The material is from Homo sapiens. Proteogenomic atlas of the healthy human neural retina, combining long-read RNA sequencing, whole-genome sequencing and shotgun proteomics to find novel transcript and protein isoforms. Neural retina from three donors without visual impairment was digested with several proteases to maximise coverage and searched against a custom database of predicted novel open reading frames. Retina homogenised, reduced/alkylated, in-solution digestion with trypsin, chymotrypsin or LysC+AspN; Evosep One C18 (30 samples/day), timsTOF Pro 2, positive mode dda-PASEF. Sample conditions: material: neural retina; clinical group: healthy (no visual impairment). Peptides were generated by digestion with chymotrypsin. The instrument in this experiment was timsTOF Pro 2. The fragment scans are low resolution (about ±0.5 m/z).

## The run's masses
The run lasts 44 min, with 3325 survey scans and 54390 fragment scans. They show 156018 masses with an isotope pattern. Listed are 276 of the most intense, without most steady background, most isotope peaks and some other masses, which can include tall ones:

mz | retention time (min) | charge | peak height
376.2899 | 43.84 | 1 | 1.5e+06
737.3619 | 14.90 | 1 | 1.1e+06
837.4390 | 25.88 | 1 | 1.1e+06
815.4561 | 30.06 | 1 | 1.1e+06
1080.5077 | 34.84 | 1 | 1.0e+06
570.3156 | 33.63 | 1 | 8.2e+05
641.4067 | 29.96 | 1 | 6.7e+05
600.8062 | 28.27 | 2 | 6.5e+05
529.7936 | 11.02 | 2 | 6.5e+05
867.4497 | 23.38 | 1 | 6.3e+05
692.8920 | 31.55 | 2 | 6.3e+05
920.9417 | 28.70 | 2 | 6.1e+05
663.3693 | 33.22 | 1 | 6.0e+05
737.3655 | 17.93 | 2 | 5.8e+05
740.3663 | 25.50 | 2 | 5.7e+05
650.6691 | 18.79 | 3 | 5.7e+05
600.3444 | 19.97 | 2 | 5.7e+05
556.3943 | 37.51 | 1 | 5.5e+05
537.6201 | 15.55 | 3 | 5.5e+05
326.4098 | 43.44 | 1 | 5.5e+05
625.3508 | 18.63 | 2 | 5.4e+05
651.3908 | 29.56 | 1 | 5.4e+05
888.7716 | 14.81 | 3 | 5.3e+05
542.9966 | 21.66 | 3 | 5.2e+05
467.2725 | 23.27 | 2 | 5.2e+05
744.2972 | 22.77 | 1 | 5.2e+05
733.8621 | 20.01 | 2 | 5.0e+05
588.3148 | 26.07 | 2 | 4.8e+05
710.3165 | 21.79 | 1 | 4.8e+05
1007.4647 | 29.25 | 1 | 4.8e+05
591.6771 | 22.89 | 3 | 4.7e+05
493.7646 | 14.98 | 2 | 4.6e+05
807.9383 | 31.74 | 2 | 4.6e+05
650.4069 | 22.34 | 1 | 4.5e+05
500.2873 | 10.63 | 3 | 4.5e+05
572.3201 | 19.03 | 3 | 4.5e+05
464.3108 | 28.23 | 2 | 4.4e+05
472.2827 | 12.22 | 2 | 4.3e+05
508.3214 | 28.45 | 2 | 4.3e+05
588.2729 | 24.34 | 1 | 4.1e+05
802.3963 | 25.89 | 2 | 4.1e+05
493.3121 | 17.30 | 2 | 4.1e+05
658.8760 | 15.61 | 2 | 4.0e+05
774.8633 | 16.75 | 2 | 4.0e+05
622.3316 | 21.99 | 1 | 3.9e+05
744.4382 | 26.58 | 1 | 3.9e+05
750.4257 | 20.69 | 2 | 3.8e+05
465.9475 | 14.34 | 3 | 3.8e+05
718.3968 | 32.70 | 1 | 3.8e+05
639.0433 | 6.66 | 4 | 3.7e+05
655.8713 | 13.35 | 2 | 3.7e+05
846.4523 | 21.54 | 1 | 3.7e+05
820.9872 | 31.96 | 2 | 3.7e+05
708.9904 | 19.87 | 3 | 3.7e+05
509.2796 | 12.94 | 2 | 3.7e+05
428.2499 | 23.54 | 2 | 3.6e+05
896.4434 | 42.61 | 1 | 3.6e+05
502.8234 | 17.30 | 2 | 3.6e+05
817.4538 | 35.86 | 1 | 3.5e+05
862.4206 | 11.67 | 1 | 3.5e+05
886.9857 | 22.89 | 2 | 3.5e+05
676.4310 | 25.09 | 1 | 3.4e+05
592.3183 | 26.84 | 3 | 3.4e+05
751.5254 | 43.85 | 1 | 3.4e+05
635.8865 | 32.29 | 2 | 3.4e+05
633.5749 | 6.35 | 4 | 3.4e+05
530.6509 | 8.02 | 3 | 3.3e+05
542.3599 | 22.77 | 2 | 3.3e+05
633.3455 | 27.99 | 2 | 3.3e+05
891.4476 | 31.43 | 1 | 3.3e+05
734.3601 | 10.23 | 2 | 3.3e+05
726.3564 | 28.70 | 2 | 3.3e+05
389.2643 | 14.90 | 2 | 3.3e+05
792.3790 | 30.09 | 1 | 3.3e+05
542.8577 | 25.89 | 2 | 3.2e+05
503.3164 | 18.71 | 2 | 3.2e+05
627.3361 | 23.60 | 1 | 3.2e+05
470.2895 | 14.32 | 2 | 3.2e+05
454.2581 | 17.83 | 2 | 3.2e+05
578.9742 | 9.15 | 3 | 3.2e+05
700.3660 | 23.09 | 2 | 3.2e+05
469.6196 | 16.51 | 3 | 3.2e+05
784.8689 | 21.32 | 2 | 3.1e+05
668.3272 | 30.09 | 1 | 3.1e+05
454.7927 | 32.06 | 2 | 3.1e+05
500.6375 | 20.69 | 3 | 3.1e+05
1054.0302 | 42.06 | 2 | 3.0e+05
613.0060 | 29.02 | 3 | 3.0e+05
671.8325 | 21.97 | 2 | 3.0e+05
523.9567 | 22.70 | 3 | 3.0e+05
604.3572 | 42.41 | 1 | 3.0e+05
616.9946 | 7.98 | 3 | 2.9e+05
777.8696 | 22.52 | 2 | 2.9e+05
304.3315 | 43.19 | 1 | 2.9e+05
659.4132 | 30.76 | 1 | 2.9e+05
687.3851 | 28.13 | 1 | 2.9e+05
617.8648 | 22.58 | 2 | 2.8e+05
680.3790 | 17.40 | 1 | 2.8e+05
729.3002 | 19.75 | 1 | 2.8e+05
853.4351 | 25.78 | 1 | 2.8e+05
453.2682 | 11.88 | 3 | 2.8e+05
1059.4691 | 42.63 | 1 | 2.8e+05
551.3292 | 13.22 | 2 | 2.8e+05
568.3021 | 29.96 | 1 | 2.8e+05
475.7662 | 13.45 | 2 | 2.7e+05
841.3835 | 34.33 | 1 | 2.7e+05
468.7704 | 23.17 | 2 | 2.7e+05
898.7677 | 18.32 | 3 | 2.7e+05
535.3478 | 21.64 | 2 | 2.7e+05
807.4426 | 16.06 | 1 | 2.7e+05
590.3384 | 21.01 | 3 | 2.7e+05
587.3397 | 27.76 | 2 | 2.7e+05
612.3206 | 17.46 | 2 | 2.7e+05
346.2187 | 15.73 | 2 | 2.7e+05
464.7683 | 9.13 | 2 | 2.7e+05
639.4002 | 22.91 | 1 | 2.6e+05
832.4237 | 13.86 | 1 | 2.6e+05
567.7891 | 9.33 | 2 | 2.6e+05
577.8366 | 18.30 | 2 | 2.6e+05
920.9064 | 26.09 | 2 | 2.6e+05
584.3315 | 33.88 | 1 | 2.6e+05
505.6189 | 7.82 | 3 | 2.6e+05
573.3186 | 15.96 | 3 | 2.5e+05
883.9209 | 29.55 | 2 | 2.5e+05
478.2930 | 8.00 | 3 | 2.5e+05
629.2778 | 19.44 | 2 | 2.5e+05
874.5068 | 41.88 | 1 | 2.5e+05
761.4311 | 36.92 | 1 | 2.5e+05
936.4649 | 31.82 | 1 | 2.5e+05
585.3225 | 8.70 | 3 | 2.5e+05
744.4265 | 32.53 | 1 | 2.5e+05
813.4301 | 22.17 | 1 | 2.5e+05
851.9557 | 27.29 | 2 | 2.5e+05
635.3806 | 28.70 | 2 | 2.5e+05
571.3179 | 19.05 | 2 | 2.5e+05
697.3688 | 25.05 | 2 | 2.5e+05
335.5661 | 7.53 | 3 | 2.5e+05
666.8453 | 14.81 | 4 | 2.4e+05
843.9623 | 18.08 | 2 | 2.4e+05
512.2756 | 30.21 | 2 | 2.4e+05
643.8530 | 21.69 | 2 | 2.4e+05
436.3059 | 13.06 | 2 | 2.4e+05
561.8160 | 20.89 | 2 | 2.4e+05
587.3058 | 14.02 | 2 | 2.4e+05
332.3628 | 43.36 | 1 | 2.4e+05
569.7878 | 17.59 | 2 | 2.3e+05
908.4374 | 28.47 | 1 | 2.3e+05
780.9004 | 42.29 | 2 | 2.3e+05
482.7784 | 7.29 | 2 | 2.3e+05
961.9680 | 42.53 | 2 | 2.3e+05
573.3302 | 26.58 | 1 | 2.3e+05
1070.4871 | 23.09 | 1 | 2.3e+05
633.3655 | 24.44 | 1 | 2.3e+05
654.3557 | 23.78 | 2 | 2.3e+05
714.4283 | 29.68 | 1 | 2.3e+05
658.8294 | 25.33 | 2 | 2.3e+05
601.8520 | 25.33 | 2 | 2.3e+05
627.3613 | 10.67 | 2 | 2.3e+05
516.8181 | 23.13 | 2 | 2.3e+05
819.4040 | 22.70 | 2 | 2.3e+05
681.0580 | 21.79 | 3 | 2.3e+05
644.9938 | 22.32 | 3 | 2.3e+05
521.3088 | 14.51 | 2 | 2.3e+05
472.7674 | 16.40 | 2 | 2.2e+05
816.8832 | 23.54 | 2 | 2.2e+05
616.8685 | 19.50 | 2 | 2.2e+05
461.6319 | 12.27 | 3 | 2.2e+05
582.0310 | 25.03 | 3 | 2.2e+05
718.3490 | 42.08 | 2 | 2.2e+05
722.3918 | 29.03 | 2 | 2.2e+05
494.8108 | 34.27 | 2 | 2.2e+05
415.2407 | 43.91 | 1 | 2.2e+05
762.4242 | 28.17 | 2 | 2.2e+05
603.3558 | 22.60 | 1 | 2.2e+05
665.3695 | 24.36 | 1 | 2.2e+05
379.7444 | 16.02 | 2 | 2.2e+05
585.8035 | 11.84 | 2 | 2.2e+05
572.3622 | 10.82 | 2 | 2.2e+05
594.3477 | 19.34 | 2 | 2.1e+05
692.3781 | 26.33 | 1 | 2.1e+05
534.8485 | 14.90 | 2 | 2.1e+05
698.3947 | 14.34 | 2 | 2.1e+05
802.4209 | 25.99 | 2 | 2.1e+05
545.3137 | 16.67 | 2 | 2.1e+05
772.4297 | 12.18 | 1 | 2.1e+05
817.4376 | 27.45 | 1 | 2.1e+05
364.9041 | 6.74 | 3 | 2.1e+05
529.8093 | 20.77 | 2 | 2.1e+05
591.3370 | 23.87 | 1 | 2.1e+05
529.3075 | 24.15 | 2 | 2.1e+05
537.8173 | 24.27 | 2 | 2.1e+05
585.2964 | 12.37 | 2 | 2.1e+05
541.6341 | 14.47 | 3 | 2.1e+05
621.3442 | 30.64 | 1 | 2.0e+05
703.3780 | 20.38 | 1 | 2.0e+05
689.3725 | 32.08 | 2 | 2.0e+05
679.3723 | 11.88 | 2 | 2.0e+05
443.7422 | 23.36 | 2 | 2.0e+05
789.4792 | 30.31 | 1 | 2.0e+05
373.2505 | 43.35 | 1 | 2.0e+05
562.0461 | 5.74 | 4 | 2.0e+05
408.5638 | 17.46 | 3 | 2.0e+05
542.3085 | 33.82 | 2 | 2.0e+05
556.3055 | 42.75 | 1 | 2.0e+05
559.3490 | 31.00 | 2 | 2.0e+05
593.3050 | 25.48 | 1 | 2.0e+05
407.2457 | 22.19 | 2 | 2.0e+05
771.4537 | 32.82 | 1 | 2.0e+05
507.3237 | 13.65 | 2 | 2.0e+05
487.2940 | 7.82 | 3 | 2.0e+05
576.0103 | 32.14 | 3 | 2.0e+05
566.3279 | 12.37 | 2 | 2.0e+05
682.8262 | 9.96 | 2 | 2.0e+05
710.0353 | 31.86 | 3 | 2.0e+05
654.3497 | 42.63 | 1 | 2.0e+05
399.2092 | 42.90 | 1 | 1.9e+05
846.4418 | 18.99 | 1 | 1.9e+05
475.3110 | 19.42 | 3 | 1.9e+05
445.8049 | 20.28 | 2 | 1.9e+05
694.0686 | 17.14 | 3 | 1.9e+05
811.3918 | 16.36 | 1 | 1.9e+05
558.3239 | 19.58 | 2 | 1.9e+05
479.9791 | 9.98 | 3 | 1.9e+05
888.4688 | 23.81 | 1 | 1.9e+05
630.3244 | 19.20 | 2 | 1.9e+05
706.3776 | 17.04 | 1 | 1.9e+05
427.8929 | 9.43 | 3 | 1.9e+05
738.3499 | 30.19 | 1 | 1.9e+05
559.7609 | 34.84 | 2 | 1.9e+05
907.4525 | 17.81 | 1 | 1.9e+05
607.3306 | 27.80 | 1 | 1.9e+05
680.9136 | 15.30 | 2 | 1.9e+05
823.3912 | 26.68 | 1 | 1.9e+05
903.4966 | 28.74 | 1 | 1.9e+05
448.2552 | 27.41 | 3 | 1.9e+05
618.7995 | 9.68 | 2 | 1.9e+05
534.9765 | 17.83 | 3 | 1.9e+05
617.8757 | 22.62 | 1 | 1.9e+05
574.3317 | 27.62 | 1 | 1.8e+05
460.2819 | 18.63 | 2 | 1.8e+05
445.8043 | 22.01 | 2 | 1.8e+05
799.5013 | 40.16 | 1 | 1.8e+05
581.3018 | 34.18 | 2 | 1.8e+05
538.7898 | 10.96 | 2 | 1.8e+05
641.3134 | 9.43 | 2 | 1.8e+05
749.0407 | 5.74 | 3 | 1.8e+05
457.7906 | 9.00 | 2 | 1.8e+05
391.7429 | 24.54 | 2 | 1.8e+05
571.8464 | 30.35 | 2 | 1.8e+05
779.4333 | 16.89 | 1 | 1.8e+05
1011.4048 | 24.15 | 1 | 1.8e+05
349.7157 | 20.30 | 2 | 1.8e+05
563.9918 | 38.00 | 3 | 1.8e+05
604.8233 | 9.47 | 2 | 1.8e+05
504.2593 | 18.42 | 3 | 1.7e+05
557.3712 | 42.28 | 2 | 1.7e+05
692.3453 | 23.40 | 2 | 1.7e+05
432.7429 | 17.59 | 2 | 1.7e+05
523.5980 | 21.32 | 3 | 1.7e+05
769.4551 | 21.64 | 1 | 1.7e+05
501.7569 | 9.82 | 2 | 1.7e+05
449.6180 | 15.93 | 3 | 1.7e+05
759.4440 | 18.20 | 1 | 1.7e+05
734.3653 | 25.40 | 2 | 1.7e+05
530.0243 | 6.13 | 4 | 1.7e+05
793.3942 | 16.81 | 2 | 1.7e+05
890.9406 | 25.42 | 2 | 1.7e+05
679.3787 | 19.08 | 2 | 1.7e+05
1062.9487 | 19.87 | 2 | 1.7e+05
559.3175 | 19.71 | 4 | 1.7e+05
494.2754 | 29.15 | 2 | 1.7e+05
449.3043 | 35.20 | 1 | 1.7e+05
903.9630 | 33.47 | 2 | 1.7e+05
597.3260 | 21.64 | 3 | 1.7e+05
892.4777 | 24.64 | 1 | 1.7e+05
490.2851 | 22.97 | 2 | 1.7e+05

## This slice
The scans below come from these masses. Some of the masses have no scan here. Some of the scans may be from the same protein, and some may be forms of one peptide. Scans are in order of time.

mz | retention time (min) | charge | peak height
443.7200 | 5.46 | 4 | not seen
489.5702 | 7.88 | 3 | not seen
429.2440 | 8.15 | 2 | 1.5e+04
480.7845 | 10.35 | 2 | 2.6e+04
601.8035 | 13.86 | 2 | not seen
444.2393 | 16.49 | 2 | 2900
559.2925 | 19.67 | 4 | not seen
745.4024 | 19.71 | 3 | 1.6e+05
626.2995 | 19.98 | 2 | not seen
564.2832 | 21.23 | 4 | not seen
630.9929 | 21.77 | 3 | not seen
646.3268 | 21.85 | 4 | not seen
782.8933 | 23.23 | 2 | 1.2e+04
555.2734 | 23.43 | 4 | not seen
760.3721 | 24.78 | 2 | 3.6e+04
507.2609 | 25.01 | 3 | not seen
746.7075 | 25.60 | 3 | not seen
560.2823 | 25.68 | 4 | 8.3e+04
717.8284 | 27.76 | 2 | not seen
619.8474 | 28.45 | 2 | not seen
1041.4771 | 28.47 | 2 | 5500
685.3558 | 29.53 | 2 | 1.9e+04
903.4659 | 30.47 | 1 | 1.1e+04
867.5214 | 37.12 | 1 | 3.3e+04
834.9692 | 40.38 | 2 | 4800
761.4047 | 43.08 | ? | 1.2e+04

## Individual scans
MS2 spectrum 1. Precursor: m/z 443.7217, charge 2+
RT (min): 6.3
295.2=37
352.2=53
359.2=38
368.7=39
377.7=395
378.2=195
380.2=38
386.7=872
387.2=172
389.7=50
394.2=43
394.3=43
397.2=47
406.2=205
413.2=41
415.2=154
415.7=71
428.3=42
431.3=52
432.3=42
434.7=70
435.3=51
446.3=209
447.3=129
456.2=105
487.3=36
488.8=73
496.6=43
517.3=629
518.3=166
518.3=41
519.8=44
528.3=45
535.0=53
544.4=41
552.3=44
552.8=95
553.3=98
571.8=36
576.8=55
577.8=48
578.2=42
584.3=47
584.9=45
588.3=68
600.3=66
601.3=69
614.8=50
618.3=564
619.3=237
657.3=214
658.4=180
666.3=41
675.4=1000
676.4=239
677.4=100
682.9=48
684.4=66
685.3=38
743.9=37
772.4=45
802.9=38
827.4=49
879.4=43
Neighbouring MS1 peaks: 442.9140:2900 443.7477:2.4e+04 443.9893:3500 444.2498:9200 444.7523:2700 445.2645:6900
Rank 1: GGPGTASRPS, probability 0.99
Marked peaks:
* 675.4 = y7
* 386.7 = y8++
* 517.3 = y5
* 618.3 = y6
* 377.7 = y8-H2O++
* 676.4 = y7 M+1
* 619.3 = y6 M+1
* 657.3 = y7-H2O
* 446.3 = y4
* 406.2 = y9-H2O++
* 518.3 = y5 M+1
* 415.2 = y9++
* 601.3 = y6-NH3
* 600.3 = y6-H2O
* 684.4 = b8
* 352.2 = b5-H2O
* 528.3 = b7
* 772.4 = y8
* 428.3 = y4-H2O
* 666.3 = b8-H2O
* 359.2 = y3
* 685.3 = b8 M+1

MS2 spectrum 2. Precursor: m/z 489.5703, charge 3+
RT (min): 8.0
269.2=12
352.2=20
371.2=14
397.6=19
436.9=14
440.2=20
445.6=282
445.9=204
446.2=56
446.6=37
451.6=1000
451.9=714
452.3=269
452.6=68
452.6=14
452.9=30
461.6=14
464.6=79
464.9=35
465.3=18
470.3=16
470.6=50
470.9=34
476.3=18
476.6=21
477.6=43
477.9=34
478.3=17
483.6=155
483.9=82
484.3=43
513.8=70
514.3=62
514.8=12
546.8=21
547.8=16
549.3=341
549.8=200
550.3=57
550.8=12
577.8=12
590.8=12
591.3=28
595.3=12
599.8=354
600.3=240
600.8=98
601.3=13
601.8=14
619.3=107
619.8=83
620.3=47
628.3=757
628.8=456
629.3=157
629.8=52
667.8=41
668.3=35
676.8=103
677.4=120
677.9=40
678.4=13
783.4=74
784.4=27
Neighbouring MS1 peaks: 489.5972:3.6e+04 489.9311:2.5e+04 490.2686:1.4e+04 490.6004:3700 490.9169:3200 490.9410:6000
Rank 1: GGPGTASRPSSSRSY, probability 0.99
Marked peaks:
* 451.6 = y13+++
* 628.3 = y12++
* 599.8 = y11++ or b13++
* 549.3 = y10++
* 483.6 = p-H2O+++
* 619.3 = y12-H2O++
* 676.8 = y13++
* 783.4 = y7
* 513.8 = y9++
* 784.4 = y7 M+1
* 352.2 = b5-H2O

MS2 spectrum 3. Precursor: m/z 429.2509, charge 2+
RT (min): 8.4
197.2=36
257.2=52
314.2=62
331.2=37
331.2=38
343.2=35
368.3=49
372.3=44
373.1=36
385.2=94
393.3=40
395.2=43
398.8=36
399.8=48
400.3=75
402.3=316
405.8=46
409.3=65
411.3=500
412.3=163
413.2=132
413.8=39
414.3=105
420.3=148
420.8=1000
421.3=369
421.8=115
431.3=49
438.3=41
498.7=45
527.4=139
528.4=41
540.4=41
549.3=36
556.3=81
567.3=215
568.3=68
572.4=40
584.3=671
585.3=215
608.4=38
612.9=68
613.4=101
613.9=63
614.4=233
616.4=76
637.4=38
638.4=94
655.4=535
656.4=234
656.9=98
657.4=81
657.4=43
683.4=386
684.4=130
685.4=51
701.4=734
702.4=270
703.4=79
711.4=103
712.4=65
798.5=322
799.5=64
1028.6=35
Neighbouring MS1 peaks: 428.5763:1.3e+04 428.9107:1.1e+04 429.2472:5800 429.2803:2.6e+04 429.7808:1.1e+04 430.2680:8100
Rank 1: RSSVPGVR, probability 0.99
Marked peaks:
* 701.4 = y7
* 584.3 = b6
* 411.3 = y4-NH3
* 683.4 = b7
* 702.4 = y7 M+1
* 614.4 = y6
* 567.3 = b6-NH3
* 585.3 = b6 M+1
* 420.3 = p-H2O++
* 527.4 = y5 or b5
* 556.3 = a6
* 568.3 = b6-NH3 M+1
* 257.2 = y2-NH3

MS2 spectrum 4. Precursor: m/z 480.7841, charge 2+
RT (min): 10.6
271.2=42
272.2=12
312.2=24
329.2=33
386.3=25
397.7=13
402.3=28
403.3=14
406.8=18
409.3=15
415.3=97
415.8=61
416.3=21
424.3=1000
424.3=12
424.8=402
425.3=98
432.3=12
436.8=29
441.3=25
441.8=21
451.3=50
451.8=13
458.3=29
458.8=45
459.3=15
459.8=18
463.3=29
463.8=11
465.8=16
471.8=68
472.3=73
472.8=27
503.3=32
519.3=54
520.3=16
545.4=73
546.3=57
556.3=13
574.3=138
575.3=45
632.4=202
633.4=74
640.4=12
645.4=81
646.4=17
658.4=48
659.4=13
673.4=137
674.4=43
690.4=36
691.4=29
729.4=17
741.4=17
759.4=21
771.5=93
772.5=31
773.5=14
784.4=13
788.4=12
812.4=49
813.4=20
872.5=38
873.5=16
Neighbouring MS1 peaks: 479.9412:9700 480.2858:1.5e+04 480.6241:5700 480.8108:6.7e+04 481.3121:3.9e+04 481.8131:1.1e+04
Rank 1: ATRSSAVRL, probability 0.99
Marked peaks:
* 632.4 = y6
* 574.3 = b6
* 673.4 = b7
* 415.3 = b8++
* 771.5 = y7-NH3
* 645.4 = a7
* 633.4 = y6 M+1
* 545.4 = y5
* 471.8 = p-H2O++
* 812.4 = b8-NH3
* 575.3 = b6 M+1
* 674.4 = b7 M+1
* 271.2 = y2-NH3
* 872.5 = y8-NH3
* 329.2 = b3
* 503.3 = b5
* 772.5 = y7-NH3 M+1
* 458.3 = y4
* 441.3 = y4-NH3
* 312.2 = b3-NH3
* 416.3 = b4
* 813.4 = b8-NH3 M+1
* 873.5 = y8-NH3 M+1

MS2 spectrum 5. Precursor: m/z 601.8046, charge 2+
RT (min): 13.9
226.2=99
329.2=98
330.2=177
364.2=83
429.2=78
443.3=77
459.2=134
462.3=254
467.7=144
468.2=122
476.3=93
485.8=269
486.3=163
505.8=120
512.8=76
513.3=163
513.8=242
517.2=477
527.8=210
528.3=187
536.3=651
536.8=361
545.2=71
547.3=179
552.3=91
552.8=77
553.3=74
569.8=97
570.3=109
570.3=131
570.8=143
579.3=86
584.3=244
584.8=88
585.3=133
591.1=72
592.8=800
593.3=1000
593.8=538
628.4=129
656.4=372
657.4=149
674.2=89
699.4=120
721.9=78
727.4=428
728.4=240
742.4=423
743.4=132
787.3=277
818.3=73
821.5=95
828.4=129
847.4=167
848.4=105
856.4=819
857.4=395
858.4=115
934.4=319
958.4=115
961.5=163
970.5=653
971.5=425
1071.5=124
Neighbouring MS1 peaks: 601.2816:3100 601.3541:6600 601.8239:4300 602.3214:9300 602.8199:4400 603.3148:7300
Rank 1: LQREEAENTL, probability 0.99
Marked peaks:
* 856.4 = b7
* 592.8 = p-H2O++
* 970.5 = b8
* 536.3 = b9++ or y9-H2O++
* 727.4 = b6
* 971.5 = b8 M+1
* 857.4 = b7 M+1
* 656.4 = b5
* 787.3 = y7-H2O
* 728.4 = b6 M+1
* 547.3 = y5
* 330.2 = y3-NH3
* 961.5 = y8
* 657.4 = b5 M+1
* 459.2 = y4-NH3
* 628.4 = a5
* 828.4 = a7
* 1071.5 = b9
* 699.4 = a6
* 329.2 = y3-H2O
* 476.3 = y4
* 545.2 = y9++

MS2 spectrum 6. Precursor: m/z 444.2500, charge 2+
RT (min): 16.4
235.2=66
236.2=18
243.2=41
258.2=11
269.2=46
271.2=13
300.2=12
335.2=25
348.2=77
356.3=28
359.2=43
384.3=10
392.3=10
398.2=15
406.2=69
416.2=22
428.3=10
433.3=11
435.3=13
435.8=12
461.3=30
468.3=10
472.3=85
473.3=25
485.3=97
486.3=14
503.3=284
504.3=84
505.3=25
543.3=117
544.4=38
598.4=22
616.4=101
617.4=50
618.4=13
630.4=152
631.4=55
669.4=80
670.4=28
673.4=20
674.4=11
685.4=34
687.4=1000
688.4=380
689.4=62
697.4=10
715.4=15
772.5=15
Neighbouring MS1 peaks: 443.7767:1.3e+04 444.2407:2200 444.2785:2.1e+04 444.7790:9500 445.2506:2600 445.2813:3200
Rank 1: SLGSALRPS, probability 0.99
Marked peaks:
* 687.4 = y7
* 688.4 = y7 M+1
* 630.4 = y6
* 543.3 = y5
* 472.3 = y4
* 669.4 = y7-H2O
* 631.4 = y6 M+1
* 359.2 = y3
* 544.4 = y5 M+1
* 685.4 = b7
* 473.3 = y4 M+1
* 416.2 = b5

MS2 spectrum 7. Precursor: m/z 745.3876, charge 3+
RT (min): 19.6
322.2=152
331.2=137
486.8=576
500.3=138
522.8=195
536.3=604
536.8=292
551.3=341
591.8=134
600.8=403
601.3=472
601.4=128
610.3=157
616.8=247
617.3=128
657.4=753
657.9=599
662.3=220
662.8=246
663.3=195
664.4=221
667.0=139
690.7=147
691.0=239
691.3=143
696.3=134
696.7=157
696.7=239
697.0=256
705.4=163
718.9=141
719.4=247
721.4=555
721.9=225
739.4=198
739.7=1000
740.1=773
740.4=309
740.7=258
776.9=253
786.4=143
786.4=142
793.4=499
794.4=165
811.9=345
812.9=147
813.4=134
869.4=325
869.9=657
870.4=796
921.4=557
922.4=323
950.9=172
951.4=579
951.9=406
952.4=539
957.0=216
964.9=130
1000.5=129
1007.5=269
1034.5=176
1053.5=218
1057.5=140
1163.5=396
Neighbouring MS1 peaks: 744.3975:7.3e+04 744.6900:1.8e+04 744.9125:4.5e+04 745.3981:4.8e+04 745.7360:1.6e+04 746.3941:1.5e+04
Rank 1: KNTRTNEKVELQELNDRF, probability 0.99
Marked peaks:
* 739.7 = p-H2O+++
* 657.4 = b11++
* 536.3 = b9++
* 486.8 = b8++
* 921.4 = y7
* 721.4 = b12++
* 793.4 = y6
* 601.3 = b5
* 600.8 = b10++
* 1163.5 = y9
* 551.3 = y4
* 922.4 = y7 M+1
* 776.9 = b13-H2O++
* 664.4 = y5
* 1053.5 = y17++
* 957.0 = b16++
* 1034.5 = y8
* 794.4 = y6 M+1
* 322.2 = y2
* 690.7 = b17+++
* 500.3 = b4
* 591.8 = b10-H2O++
* 696.3 = y11++

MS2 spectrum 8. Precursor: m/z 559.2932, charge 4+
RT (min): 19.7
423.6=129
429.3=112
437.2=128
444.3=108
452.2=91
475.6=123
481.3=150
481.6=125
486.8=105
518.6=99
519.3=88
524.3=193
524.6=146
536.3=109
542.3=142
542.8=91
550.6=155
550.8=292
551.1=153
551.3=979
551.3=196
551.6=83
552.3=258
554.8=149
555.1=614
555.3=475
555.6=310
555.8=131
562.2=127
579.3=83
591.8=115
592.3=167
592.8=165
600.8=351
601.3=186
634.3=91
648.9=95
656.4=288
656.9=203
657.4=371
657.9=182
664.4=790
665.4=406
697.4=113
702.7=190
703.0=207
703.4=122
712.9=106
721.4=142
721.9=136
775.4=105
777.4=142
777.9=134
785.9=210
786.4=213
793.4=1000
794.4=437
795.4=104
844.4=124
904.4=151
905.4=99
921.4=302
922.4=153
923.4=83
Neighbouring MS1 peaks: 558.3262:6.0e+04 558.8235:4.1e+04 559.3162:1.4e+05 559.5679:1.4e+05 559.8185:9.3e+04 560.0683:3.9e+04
Same neutral mass as scan 7, at another charge and at about the same time. The peaks in common include scan 7's b9++, b10++, b11++, b12++, y4, y5, y6 and y7.
Rank 1: KNTRTNEKVELQELNDRF, probability 0.99
Marked peaks:
* 793.4 = y6
* 551.3 = y4
* 664.4 = y5
* 555.1 = p-H2O++++
* 794.4 = y6 M+1
* 665.4 = y5 M+1
* 657.4 = b11++
* 600.8 = b10++
* 921.4 = y7
* 785.9 = b13++
* 601.3 = b5
* 922.4 = y7 M+1
* 904.4 = y7-NH3
* 721.4 = b12++
* 437.2 = y3
* 844.4 = b7
* 697.4 = b6-H2O
* 536.3 = b9++
* 775.4 = y6-H2O
* 486.8 = b8++
* 905.4 = y7-NH3 M+1

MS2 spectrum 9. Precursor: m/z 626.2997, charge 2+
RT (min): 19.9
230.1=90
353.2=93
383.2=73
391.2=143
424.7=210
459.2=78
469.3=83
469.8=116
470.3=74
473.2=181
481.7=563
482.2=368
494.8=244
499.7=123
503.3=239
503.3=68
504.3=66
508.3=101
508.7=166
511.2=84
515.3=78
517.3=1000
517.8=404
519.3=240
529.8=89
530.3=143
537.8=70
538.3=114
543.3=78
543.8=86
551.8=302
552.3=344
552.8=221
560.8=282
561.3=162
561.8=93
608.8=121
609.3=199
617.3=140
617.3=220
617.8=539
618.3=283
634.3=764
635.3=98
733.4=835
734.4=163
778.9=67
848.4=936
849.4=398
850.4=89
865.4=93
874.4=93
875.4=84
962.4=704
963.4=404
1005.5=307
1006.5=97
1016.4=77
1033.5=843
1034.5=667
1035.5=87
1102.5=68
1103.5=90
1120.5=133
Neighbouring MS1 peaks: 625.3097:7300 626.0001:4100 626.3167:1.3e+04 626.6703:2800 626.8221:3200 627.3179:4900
Rank 1: SFRQDVDNASL, probability 0.99
Marked peaks:
* 517.3 = b9++
* 848.4 = b7
* 1033.5 = b9
* 733.4 = y7
* 634.3 = b5
* 962.4 = b8
* 1034.5 = b9 M+1
* 481.7 = b8++
* 963.4 = b8 M+1
* 849.4 = b7 M+1
* 618.3 = y6
* 560.8 = b10++
* 519.3 = b4 or y5
* 424.7 = b7++
* 734.4 = y7 M+1
* 391.2 = b3
* 1120.5 = b10
* 635.3 = b5 M+1
* 1103.5 = b10-NH3
* 1016.4 = b9-NH3
* 1102.5 = b10-H2O

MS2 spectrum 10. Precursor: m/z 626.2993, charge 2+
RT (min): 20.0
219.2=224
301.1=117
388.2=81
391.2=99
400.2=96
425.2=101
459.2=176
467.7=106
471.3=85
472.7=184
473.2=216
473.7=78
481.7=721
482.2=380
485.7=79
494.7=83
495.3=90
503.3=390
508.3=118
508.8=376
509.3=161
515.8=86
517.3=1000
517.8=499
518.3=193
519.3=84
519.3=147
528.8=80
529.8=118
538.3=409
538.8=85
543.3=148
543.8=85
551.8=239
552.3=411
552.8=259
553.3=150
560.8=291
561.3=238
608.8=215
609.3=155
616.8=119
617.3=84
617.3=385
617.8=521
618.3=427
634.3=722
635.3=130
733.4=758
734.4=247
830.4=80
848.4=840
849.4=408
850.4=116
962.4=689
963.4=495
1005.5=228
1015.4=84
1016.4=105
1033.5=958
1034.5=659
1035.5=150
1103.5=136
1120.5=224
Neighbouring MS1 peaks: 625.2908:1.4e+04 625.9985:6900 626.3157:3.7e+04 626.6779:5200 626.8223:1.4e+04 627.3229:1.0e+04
The same precursor as scan 9 and at about the same time. The peaks in common include scan 9's b8, b8++, b9, b9++, b10, b10++, y6 and y7.
Rank 1: SFRQDVDNASL, probability 0.99
Marked peaks:
* 517.3 = b9++
* 1033.5 = b9
* 848.4 = b7
* 733.4 = y7
* 634.3 = b5
* 481.7 = b8++
* 962.4 = b8
* 1034.5 = b9 M+1
* 963.4 = b8 M+1
* 618.3 = y6
* 849.4 = b7 M+1
* 617.3 = p-H2O++
* 560.8 = b10++
* 734.4 = y7 M+1
* 1005.5 = a9
* 219.2 = y2
* 1120.5 = b10
* 509.3 = y9++
* 1103.5 = b10-NH3
* 635.3 = b5 M+1
* 1016.4 = b9-NH3
* 391.2 = b3
* 519.3 = y5 or b4
* 1015.4 = b9-H2O
* 830.4 = b7-H2O

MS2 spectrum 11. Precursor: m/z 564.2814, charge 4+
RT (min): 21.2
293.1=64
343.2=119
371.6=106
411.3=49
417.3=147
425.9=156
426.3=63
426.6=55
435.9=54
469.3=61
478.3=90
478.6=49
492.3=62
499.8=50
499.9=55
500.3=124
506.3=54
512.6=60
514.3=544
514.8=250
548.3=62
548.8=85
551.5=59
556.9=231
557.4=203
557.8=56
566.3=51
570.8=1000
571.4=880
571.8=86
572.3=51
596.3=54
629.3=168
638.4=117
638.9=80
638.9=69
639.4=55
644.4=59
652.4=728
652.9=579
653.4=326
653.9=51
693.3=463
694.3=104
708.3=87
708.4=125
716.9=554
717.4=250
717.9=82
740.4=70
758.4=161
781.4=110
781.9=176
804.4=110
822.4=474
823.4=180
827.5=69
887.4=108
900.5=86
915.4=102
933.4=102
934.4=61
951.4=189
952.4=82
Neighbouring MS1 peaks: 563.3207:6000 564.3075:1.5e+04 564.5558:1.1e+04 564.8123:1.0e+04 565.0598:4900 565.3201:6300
Rank 1: KGQGKSRLGDLYEEEM(+15.99)REL, probability 0.99
Marked peaks:
* 570.8 = b11++
* 652.4 = b12++
* 716.9 = b13++
* 514.3 = b10++
* 822.4 = y6
* 693.3 = y5
* 951.4 = y7
* 823.4 = y6 M+1
* 417.3 = y3
* 343.2 = a4 or b10+++
* 781.4 = b14++
* 804.4 = y6-H2O
* 694.3 = y5 M+1
* 933.4 = y7-H2O or y15-H2O++
* 952.4 = y7 M+1

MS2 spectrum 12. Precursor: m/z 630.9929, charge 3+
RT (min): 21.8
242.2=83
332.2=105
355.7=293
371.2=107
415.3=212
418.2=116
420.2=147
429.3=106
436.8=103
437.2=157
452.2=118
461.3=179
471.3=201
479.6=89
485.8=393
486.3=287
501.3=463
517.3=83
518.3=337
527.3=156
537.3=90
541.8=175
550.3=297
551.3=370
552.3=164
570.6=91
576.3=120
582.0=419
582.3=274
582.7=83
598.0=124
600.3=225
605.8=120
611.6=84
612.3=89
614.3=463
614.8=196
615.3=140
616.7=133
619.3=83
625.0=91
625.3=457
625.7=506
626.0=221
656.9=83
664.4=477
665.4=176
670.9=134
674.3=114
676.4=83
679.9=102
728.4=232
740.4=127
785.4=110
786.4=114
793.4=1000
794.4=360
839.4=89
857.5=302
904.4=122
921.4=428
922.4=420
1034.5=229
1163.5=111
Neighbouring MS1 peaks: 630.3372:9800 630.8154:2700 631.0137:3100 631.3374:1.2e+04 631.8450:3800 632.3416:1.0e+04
Against scan 7, the neutral mass is about 343.18 Da lighter. Shared peaks include scan 7's y4, y5, y6, y7, y8 and y9. Moved by the same mass, divided by the ion's charge: that scan's b10++ to 429.3 (b7++ here), b11++ to 485.8 (b8++ here), b16++ to 785.4 (b13++ here).
Rank 1: RTNEKVELQELNDRF, probability 0.99
Marked peaks:
* 793.4 = y6
* 664.4 = y5
* 501.3 = b4
* 614.3 = b10++
* 625.3 = p-H2O+++
* 921.4 = y7
* 485.8 = b8++
* 551.3 = y4
* 794.4 = y6 M+1
* 857.5 = b7
* 582.3 = y9++
* 728.4 = b6
* 1034.5 = y8
* 461.3 = y7++
* 665.4 = y5 M+1
* 552.3 = y4 M+1
* 437.2 = y3
* 420.2 = b7-H2O++ or y3-NH3
* 670.9 = b11++
* 904.4 = y7-NH3
* 1163.5 = y9
* 785.4 = b13++
* 429.3 = b7++
* 612.3 = b5-NH3
* 839.4 = b7-H2O

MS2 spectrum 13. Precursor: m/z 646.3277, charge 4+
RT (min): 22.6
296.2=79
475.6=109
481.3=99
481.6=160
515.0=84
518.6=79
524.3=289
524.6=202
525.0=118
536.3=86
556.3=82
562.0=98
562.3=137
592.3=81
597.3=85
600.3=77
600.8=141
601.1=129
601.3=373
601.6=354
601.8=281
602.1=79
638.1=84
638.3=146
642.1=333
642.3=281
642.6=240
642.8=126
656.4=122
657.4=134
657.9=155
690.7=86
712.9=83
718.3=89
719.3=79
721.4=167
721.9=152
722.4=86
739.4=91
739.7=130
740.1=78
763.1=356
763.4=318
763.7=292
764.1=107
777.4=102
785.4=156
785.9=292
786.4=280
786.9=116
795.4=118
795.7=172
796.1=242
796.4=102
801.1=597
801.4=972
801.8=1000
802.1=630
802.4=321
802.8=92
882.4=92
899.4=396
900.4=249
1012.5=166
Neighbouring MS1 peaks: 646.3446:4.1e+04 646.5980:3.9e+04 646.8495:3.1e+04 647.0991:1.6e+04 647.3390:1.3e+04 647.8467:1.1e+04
Relative to scan 8, this peptide measures about 348.14 Da heavier. The peaks in common include scan 8's b5, b9++, b10++, b11++, b12++ and b13++. Shifted by that mass: that scan's y3 to 785.4 (y6 here), y4 to 899.4 (y7 here), y5 to 1012.5 (y8 here).
Rank 1: KNTRTNEKVELQELNDRFANY, probability 0.99
Marked peaks:
* 801.4 = b20+++
* 899.4 = y7
* 601.3 = b5
* 763.1 = b19+++
* 642.1 = p-H2O++++
* 785.9 = b13++
* 900.4 = y7 M+1
* 721.4 = b12++
* 1012.5 = y8
* 785.4 = y6
* 600.8 = b10++
* 657.4 = b11++
* 882.4 = y7-NH3
* 536.3 = b9++
* 296.2 = y2

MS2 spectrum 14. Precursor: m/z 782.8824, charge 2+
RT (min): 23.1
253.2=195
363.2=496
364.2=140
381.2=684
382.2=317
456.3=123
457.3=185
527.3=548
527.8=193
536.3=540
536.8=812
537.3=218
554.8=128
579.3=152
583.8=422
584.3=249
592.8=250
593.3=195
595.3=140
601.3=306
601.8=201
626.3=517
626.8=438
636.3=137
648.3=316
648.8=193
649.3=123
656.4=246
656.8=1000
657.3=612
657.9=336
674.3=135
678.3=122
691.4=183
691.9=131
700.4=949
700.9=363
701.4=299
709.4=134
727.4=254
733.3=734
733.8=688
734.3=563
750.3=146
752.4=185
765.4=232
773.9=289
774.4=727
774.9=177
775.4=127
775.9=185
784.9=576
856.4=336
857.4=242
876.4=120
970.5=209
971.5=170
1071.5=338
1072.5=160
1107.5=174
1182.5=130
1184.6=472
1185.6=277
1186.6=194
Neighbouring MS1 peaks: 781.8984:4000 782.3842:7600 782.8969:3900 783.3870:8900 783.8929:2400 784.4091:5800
Against scan 5, the neutral mass is about 362.16 Da heavier. Shared peaks include that scan's b5, b6, b7, b8 and b9.
Rank 1: LQREEAENTLQSF, probability 0.99
Marked peaks:
* 656.8 = b11++
* 700.4 = b12++
* 381.2 = y3
* 527.3 = b4
* 536.3 = b9++
* 1184.6 = b10
* 1071.5 = b9
* 856.4 = b7
* 773.9 = p-H2O++
* 1185.6 = b10 M+1
* 727.4 = b6
* 592.8 = b10++
* 656.4 = b5
* 970.5 = b8
* 253.2 = y2
* 691.4 = y6-H2O
* 1072.5 = b9 M+1
* 595.3 = y5
* 709.4 = y6

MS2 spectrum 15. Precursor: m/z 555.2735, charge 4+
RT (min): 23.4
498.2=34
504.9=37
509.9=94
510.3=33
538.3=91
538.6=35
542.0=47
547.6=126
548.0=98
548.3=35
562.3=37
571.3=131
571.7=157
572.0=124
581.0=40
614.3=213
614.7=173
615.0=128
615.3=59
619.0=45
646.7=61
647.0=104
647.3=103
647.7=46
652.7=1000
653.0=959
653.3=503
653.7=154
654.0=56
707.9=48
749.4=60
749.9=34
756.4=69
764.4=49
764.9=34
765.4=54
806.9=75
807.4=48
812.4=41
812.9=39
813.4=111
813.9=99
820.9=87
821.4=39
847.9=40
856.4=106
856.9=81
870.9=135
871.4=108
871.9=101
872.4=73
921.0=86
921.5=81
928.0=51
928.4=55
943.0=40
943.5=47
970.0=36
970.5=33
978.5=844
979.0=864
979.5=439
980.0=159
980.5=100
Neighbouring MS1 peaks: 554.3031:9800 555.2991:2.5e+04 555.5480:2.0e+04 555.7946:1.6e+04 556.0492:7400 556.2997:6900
Rank 1: TNDKARVEVERDNLAEDIM, probability 0.85
Marked peaks:
* 653.0 = y11++
* 979.0 = b17++
* 572.0 = b10++
* 856.4 = b15++
* 820.9 = b14++
* 921.0 = b16++

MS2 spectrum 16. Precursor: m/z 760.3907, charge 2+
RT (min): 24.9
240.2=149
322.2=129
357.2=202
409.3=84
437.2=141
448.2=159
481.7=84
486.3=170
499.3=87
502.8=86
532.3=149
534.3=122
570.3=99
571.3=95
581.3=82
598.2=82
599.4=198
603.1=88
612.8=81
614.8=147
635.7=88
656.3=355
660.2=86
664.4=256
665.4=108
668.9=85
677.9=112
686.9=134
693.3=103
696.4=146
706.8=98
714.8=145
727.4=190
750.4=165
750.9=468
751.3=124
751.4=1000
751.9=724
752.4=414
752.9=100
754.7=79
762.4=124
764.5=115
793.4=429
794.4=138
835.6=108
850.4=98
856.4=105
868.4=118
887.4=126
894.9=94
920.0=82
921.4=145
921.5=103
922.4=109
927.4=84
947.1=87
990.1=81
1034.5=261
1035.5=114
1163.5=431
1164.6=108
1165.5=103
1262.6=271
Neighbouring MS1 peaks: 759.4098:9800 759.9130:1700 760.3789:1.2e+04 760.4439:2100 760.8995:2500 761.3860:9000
Compared with scan 12, the neutral mass is about 371.19 Da lighter. Recurring here: that scan's y3, y5, y6, y7, y8 and y9. Shifted by that mass: scan 12's b6 to 357.2 (b3 here), b7 to 486.3 (b4 here).
Rank 1: EKVELQELNDRF, probability 0.99
Marked peaks:
* 751.4 = p-H2O++
* 1163.5 = y9
* 793.4 = y6
* 1262.6 = y10
* 1034.5 = y8
* 664.4 = y5
* 357.2 = b3
* 599.4 = b5
* 727.4 = b6
* 486.3 = b4
* 240.2 = b2-H2O
* 921.4 = y7
* 437.2 = y3
* 794.4 = y6 M+1
* 322.2 = y2
* 534.3 = y4-NH3
* 1035.5 = y8 M+1
* 665.4 = y5 M+1
* 1164.6 = y9 M+1
* 856.4 = b7
* 581.3 = b5-H2O

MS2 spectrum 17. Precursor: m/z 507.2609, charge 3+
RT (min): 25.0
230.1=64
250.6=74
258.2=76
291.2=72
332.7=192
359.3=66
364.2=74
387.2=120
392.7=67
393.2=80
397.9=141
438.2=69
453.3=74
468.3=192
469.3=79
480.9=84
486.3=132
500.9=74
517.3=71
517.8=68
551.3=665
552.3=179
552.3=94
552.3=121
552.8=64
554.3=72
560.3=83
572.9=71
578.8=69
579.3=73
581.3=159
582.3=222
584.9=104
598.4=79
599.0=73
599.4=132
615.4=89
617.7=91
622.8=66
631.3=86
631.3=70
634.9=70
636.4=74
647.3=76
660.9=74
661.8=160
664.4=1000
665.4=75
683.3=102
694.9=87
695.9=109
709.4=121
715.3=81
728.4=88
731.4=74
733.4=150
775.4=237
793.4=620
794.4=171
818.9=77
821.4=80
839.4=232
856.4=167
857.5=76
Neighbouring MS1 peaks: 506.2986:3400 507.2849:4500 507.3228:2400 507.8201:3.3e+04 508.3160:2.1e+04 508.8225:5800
The same neutral mass as scan 16, in a different charge state and at about the same time. Recurring here: that scan's b4, b5, b7, y5 and y6.
Rank 1: EKVELQELNDRF, probability 0.99
Marked peaks:
* 664.4 = y5
* 551.3 = y4
* 793.4 = y6
* 775.4 = y6-H2O
* 582.3 = y9++ or b5-NH3
* 332.7 = y5++
* 468.3 = b4-H2O
* 552.3 = y4 M+1
* 794.4 = y6 M+1
* 856.4 = b7
* 581.3 = b5-H2O
* 486.3 = b4
* 599.4 = b5
* 709.4 = b6-H2O
* 695.9 = y11++
* 258.2 = b2
* 647.3 = y5-NH3
* 857.5 = b7 M+1
* 665.4 = y5 M+1
* 364.2 = b6++
* 517.8 = y8++
* 230.1 = a2

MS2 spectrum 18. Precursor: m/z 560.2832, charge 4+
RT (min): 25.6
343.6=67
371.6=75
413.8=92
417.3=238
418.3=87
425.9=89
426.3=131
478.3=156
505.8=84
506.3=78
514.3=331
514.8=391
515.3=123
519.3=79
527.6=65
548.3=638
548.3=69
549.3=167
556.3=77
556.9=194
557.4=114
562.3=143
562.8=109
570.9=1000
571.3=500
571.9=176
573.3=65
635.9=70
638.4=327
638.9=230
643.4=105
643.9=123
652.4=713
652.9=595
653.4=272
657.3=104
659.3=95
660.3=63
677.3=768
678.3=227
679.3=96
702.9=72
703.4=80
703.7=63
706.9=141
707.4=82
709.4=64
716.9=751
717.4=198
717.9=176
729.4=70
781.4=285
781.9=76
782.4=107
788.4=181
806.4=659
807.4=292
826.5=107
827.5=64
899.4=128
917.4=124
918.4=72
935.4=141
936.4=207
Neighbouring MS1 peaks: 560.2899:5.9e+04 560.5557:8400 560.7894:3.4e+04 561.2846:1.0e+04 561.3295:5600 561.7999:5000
Against scan 11, the neutral mass is about 15.99 Da lighter. Shared peaks include that scan's b10++, b11++, b12++, b13++, b14++ and y3. Shifted by that mass: scan 11's y5 to 677.3, y6 to 806.4, y7 to 935.4.
Rank 1: KGQGKSRLGDLYEEEMREL, probability 0.99
Marked peaks:
* 570.9 = b11++
* 677.3 = y5
* 716.9 = b13++
* 652.4 = b12++
* 806.4 = y6
* 548.3 = y4
* 514.3 = b10++
* 807.4 = y6 M+1
* 781.4 = b14++
* 417.3 = y3
* 678.3 = y5 M+1
* 788.4 = y6-H2O
* 935.4 = y7
* 917.4 = y7-H2O
* 659.3 = y5-H2O
* 418.3 = y3 M+1

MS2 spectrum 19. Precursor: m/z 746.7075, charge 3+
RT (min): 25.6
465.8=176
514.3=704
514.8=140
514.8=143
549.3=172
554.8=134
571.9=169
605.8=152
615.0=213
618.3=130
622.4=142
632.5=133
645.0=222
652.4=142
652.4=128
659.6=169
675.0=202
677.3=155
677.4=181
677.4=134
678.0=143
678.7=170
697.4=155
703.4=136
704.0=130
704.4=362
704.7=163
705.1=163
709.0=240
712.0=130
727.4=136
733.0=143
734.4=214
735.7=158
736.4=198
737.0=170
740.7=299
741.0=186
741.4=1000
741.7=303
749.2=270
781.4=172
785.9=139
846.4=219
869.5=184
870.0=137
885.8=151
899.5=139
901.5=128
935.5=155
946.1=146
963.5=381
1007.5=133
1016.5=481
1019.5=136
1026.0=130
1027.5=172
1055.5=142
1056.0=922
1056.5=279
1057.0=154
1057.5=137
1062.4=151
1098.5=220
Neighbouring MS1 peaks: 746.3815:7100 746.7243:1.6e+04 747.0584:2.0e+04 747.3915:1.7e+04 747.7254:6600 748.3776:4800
Same neutral mass as scan 18, at another charge and at about the same time. Recurring here: scan 18's b10++, b12++, b14++, y5 and y7.
Rank 1: KGQGKSRLGDLYEEEMREL, probability 0.90
Marked peaks:
* 1056.0 = y18++
* 514.3 = b10++
* 963.5 = y16++
* 704.4 = y18+++
* 1098.5 = y8
* 677.4 = y5
* 781.4 = b14++
* 1027.5 = b10 or y17++
* 935.5 = y7
* 652.4 = b12++

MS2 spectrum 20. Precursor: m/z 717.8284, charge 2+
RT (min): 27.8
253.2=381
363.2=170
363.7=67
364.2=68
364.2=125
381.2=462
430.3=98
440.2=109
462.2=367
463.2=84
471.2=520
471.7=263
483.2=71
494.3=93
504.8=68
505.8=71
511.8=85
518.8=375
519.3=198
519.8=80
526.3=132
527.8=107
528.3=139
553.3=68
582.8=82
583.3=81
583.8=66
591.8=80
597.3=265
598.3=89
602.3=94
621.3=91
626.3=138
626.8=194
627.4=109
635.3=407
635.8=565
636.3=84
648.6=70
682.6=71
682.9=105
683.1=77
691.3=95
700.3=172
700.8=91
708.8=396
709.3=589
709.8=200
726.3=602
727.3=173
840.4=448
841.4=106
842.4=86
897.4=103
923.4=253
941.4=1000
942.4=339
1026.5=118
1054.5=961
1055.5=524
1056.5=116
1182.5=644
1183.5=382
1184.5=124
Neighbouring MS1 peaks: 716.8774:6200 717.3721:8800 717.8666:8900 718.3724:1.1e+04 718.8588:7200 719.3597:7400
Relative to scan 14, this peptide measures about 130.11 Da lighter. Shared peaks include that scan's y2, y3 and y6. Moved by the same mass: that scan's b5 to 526.3 (b4 here), b6 to 597.3 (b5 here), b7 to 726.3 (b6 here), b8 to 840.4 (b7 here), b9 to 941.4 (b8 here).
Rank 1: (-17.03)-QREEAENTLQSF, probability 0.99
Marked peaks:
* 941.4 = b8
* 1054.5 = b9
* 1182.5 = b10
* 726.3 = b6
* 709.3 = y6
* 1055.5 = b9 M+1
* 471.2 = b8++
* 381.2 = y3
* 840.4 = b7
* 635.3 = b11++
* 708.8 = p-H2O++
* 1183.5 = b10 M+1
* 253.2 = y2
* 942.4 = b8 M+1
* 597.3 = b5
* 923.4 = b8-H2O
* 727.3 = b6 M+1
* 363.2 = y3-H2O
* 526.3 = b4
* 1026.5 = a9
* 527.8 = b9++
* 841.4 = b7 M+1
* 691.3 = y6-H2O
* 494.3 = y4
* 598.3 = b5 M+1
* 591.8 = b10++
* 363.7 = b6++

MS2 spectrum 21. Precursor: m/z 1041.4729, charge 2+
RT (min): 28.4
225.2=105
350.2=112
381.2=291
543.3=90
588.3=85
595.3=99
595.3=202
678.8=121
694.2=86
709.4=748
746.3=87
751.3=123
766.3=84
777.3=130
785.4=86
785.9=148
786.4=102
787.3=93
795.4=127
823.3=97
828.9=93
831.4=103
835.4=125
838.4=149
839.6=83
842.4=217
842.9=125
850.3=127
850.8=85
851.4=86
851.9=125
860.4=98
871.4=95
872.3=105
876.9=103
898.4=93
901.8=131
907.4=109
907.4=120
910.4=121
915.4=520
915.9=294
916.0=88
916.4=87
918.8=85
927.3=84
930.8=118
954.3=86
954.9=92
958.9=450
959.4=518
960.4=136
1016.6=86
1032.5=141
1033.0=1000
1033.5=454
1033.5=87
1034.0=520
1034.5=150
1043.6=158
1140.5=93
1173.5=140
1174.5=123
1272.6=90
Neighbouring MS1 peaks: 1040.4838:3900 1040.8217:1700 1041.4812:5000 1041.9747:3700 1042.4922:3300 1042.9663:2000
Relative to scan 14, the neutral mass is about 517.18 Da heavier. The peaks in common include scan 14's y3, y5 and y6. Shifted by that mass, divided by the ion's charge: that scan's b5 to 1173.5 (b9 here), b12++ to 959.4 (b16++ here).
Rank 1: QEEMLQREEAENTLQSF, probability 0.90
Marked peaks:
* 1033.0 = p-H2O++
* 709.4 = y6
* 915.4 = b7
* 959.4 = b16++
* 1033.5 = p-NH3++
* 381.2 = y3
* 595.3 = y5
* 838.4 = y7
* 1173.5 = b9
* 1174.5 = b9 M+1
* 898.4 = b7-NH3

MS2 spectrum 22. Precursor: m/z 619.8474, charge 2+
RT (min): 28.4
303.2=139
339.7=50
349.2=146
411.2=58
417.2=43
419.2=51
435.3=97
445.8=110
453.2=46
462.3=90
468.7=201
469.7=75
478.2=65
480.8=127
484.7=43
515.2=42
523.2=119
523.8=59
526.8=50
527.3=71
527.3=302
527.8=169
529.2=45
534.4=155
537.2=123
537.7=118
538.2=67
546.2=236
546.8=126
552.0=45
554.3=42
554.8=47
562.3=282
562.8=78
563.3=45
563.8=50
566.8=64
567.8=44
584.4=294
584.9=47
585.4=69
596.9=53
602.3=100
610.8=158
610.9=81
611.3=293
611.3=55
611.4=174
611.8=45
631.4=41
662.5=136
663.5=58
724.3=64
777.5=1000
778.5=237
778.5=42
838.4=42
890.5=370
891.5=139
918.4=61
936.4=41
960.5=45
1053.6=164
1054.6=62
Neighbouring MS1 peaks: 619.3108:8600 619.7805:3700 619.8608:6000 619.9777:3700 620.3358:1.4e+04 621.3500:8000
Rank 1: ANYIDKVRFL, probability 0.99
Marked peaks:
* 777.5 = y6
* 890.5 = y7
* 527.3 = y8++
* 584.4 = y9++
* 778.5 = y6 M+1
* 1053.6 = y8
* 610.8 = p-H2O++
* 534.4 = y4
* 349.2 = b3
* 891.5 = y7 M+1
* 662.5 = y5
* 480.8 = b8++
* 445.8 = y7++
* 435.3 = y3
* 462.3 = b4
* 1054.6 = y8 M+1
* 663.5 = y5 M+1
* 960.5 = b8
* 417.2 = y3-H2O

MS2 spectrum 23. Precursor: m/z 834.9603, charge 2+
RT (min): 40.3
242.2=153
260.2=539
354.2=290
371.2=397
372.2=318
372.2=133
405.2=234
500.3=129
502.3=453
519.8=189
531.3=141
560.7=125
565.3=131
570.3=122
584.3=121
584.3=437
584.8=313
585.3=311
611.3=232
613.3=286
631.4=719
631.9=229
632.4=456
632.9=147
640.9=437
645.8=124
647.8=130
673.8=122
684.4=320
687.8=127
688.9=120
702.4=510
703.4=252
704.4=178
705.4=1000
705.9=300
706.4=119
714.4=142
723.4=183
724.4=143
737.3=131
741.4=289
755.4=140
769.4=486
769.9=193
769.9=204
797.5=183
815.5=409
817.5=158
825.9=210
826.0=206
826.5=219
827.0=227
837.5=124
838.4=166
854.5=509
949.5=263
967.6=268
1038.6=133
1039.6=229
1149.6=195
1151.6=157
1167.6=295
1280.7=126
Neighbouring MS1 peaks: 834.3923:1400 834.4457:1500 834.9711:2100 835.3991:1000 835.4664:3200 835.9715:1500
Rank 1: EQQNKILLAELEQL, probability 0.99
Marked peaks:
* 705.4 = b12++
* 631.4 = y5
* 260.2 = y2
* 702.4 = y6
* 854.5 = b7
* 769.4 = b13++
* 502.3 = y4
* 584.3 = b10++
* 640.9 = b11++
* 815.5 = y7
* 684.4 = y6-H2O
* 1167.6 = b10
* 741.4 = b6
* 613.3 = y5-H2O
* 967.6 = b8
* 949.5 = b8-H2O
* 703.4 = y6 M+1
* 611.3 = b5-NH3
* 825.9 = p-H2O++
* 1149.6 = b10-H2O
* 519.8 = b9++
* 723.4 = b6-H2O
* 797.5 = y7-H2O
* 242.2 = y2-H2O
* 1038.6 = b9
* 500.3 = b4
* 1280.7 = b11
* 837.5 = b7-NH3

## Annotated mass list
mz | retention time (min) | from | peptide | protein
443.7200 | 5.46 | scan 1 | GGPGTASRPS | VIM
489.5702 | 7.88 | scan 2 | GGPGTASRPSSSRSY | VIM
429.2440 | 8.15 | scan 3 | RSSVPGVR | VIM
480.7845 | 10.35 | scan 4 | ATRSSAVRL | VIM
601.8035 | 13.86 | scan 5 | LQREEAENTL | VIM
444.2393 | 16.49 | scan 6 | SLGSALRPS | VIM
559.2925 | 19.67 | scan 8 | KNTRTNEKVELQELNDRF | VIM
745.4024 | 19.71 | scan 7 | KNTRTNEKVELQELNDRF | VIM
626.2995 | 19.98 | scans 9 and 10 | SFRQDVDNASL | VIM
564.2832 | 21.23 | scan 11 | KGQGKSRLGDLYEEEM(+15.99)REL | VIM
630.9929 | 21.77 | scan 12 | RTNEKVELQELNDRF | VIM (or a close relative)
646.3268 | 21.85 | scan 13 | KNTRTNEKVELQELNDRFANY | VIM
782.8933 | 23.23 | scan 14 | LQREEAENTLQSF | VIM
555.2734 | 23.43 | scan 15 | TNDKARVEVERDNLAEDIM | VIM
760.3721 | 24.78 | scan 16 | EKVELQELNDRF | VIM (or a close relative)
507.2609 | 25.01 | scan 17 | EKVELQELNDRF | VIM (or a close relative)
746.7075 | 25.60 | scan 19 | KGQGKSRLGDLYEEEMREL | VIM
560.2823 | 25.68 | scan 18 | KGQGKSRLGDLYEEEMREL | VIM
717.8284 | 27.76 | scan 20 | (-17.03)-QREEAENTLQSF | VIM
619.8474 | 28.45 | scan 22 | ANYIDKVRFL | VIM
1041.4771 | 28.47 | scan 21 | QEEMLQREEAENTLQSF | VIM
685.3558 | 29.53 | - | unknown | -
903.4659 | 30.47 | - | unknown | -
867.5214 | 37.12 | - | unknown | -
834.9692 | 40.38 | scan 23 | EQQNKILLAELEQL | VIM
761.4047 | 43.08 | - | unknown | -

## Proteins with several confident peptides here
- Scans 1, 2, 3, 4, 5, 6, 7, 8, 9, 10, 11, 12, 13, 14, 15, 16, 17, 18, 19, 20, 21, 22 and 23: 18 peptides of Vimentin (VIM, P08670). These scans cover residues 16-30, 39-47, 62-78, 97-157, 165-183 and 190-215 of its 466 residues. 2 of the peptides could also come from a close relative.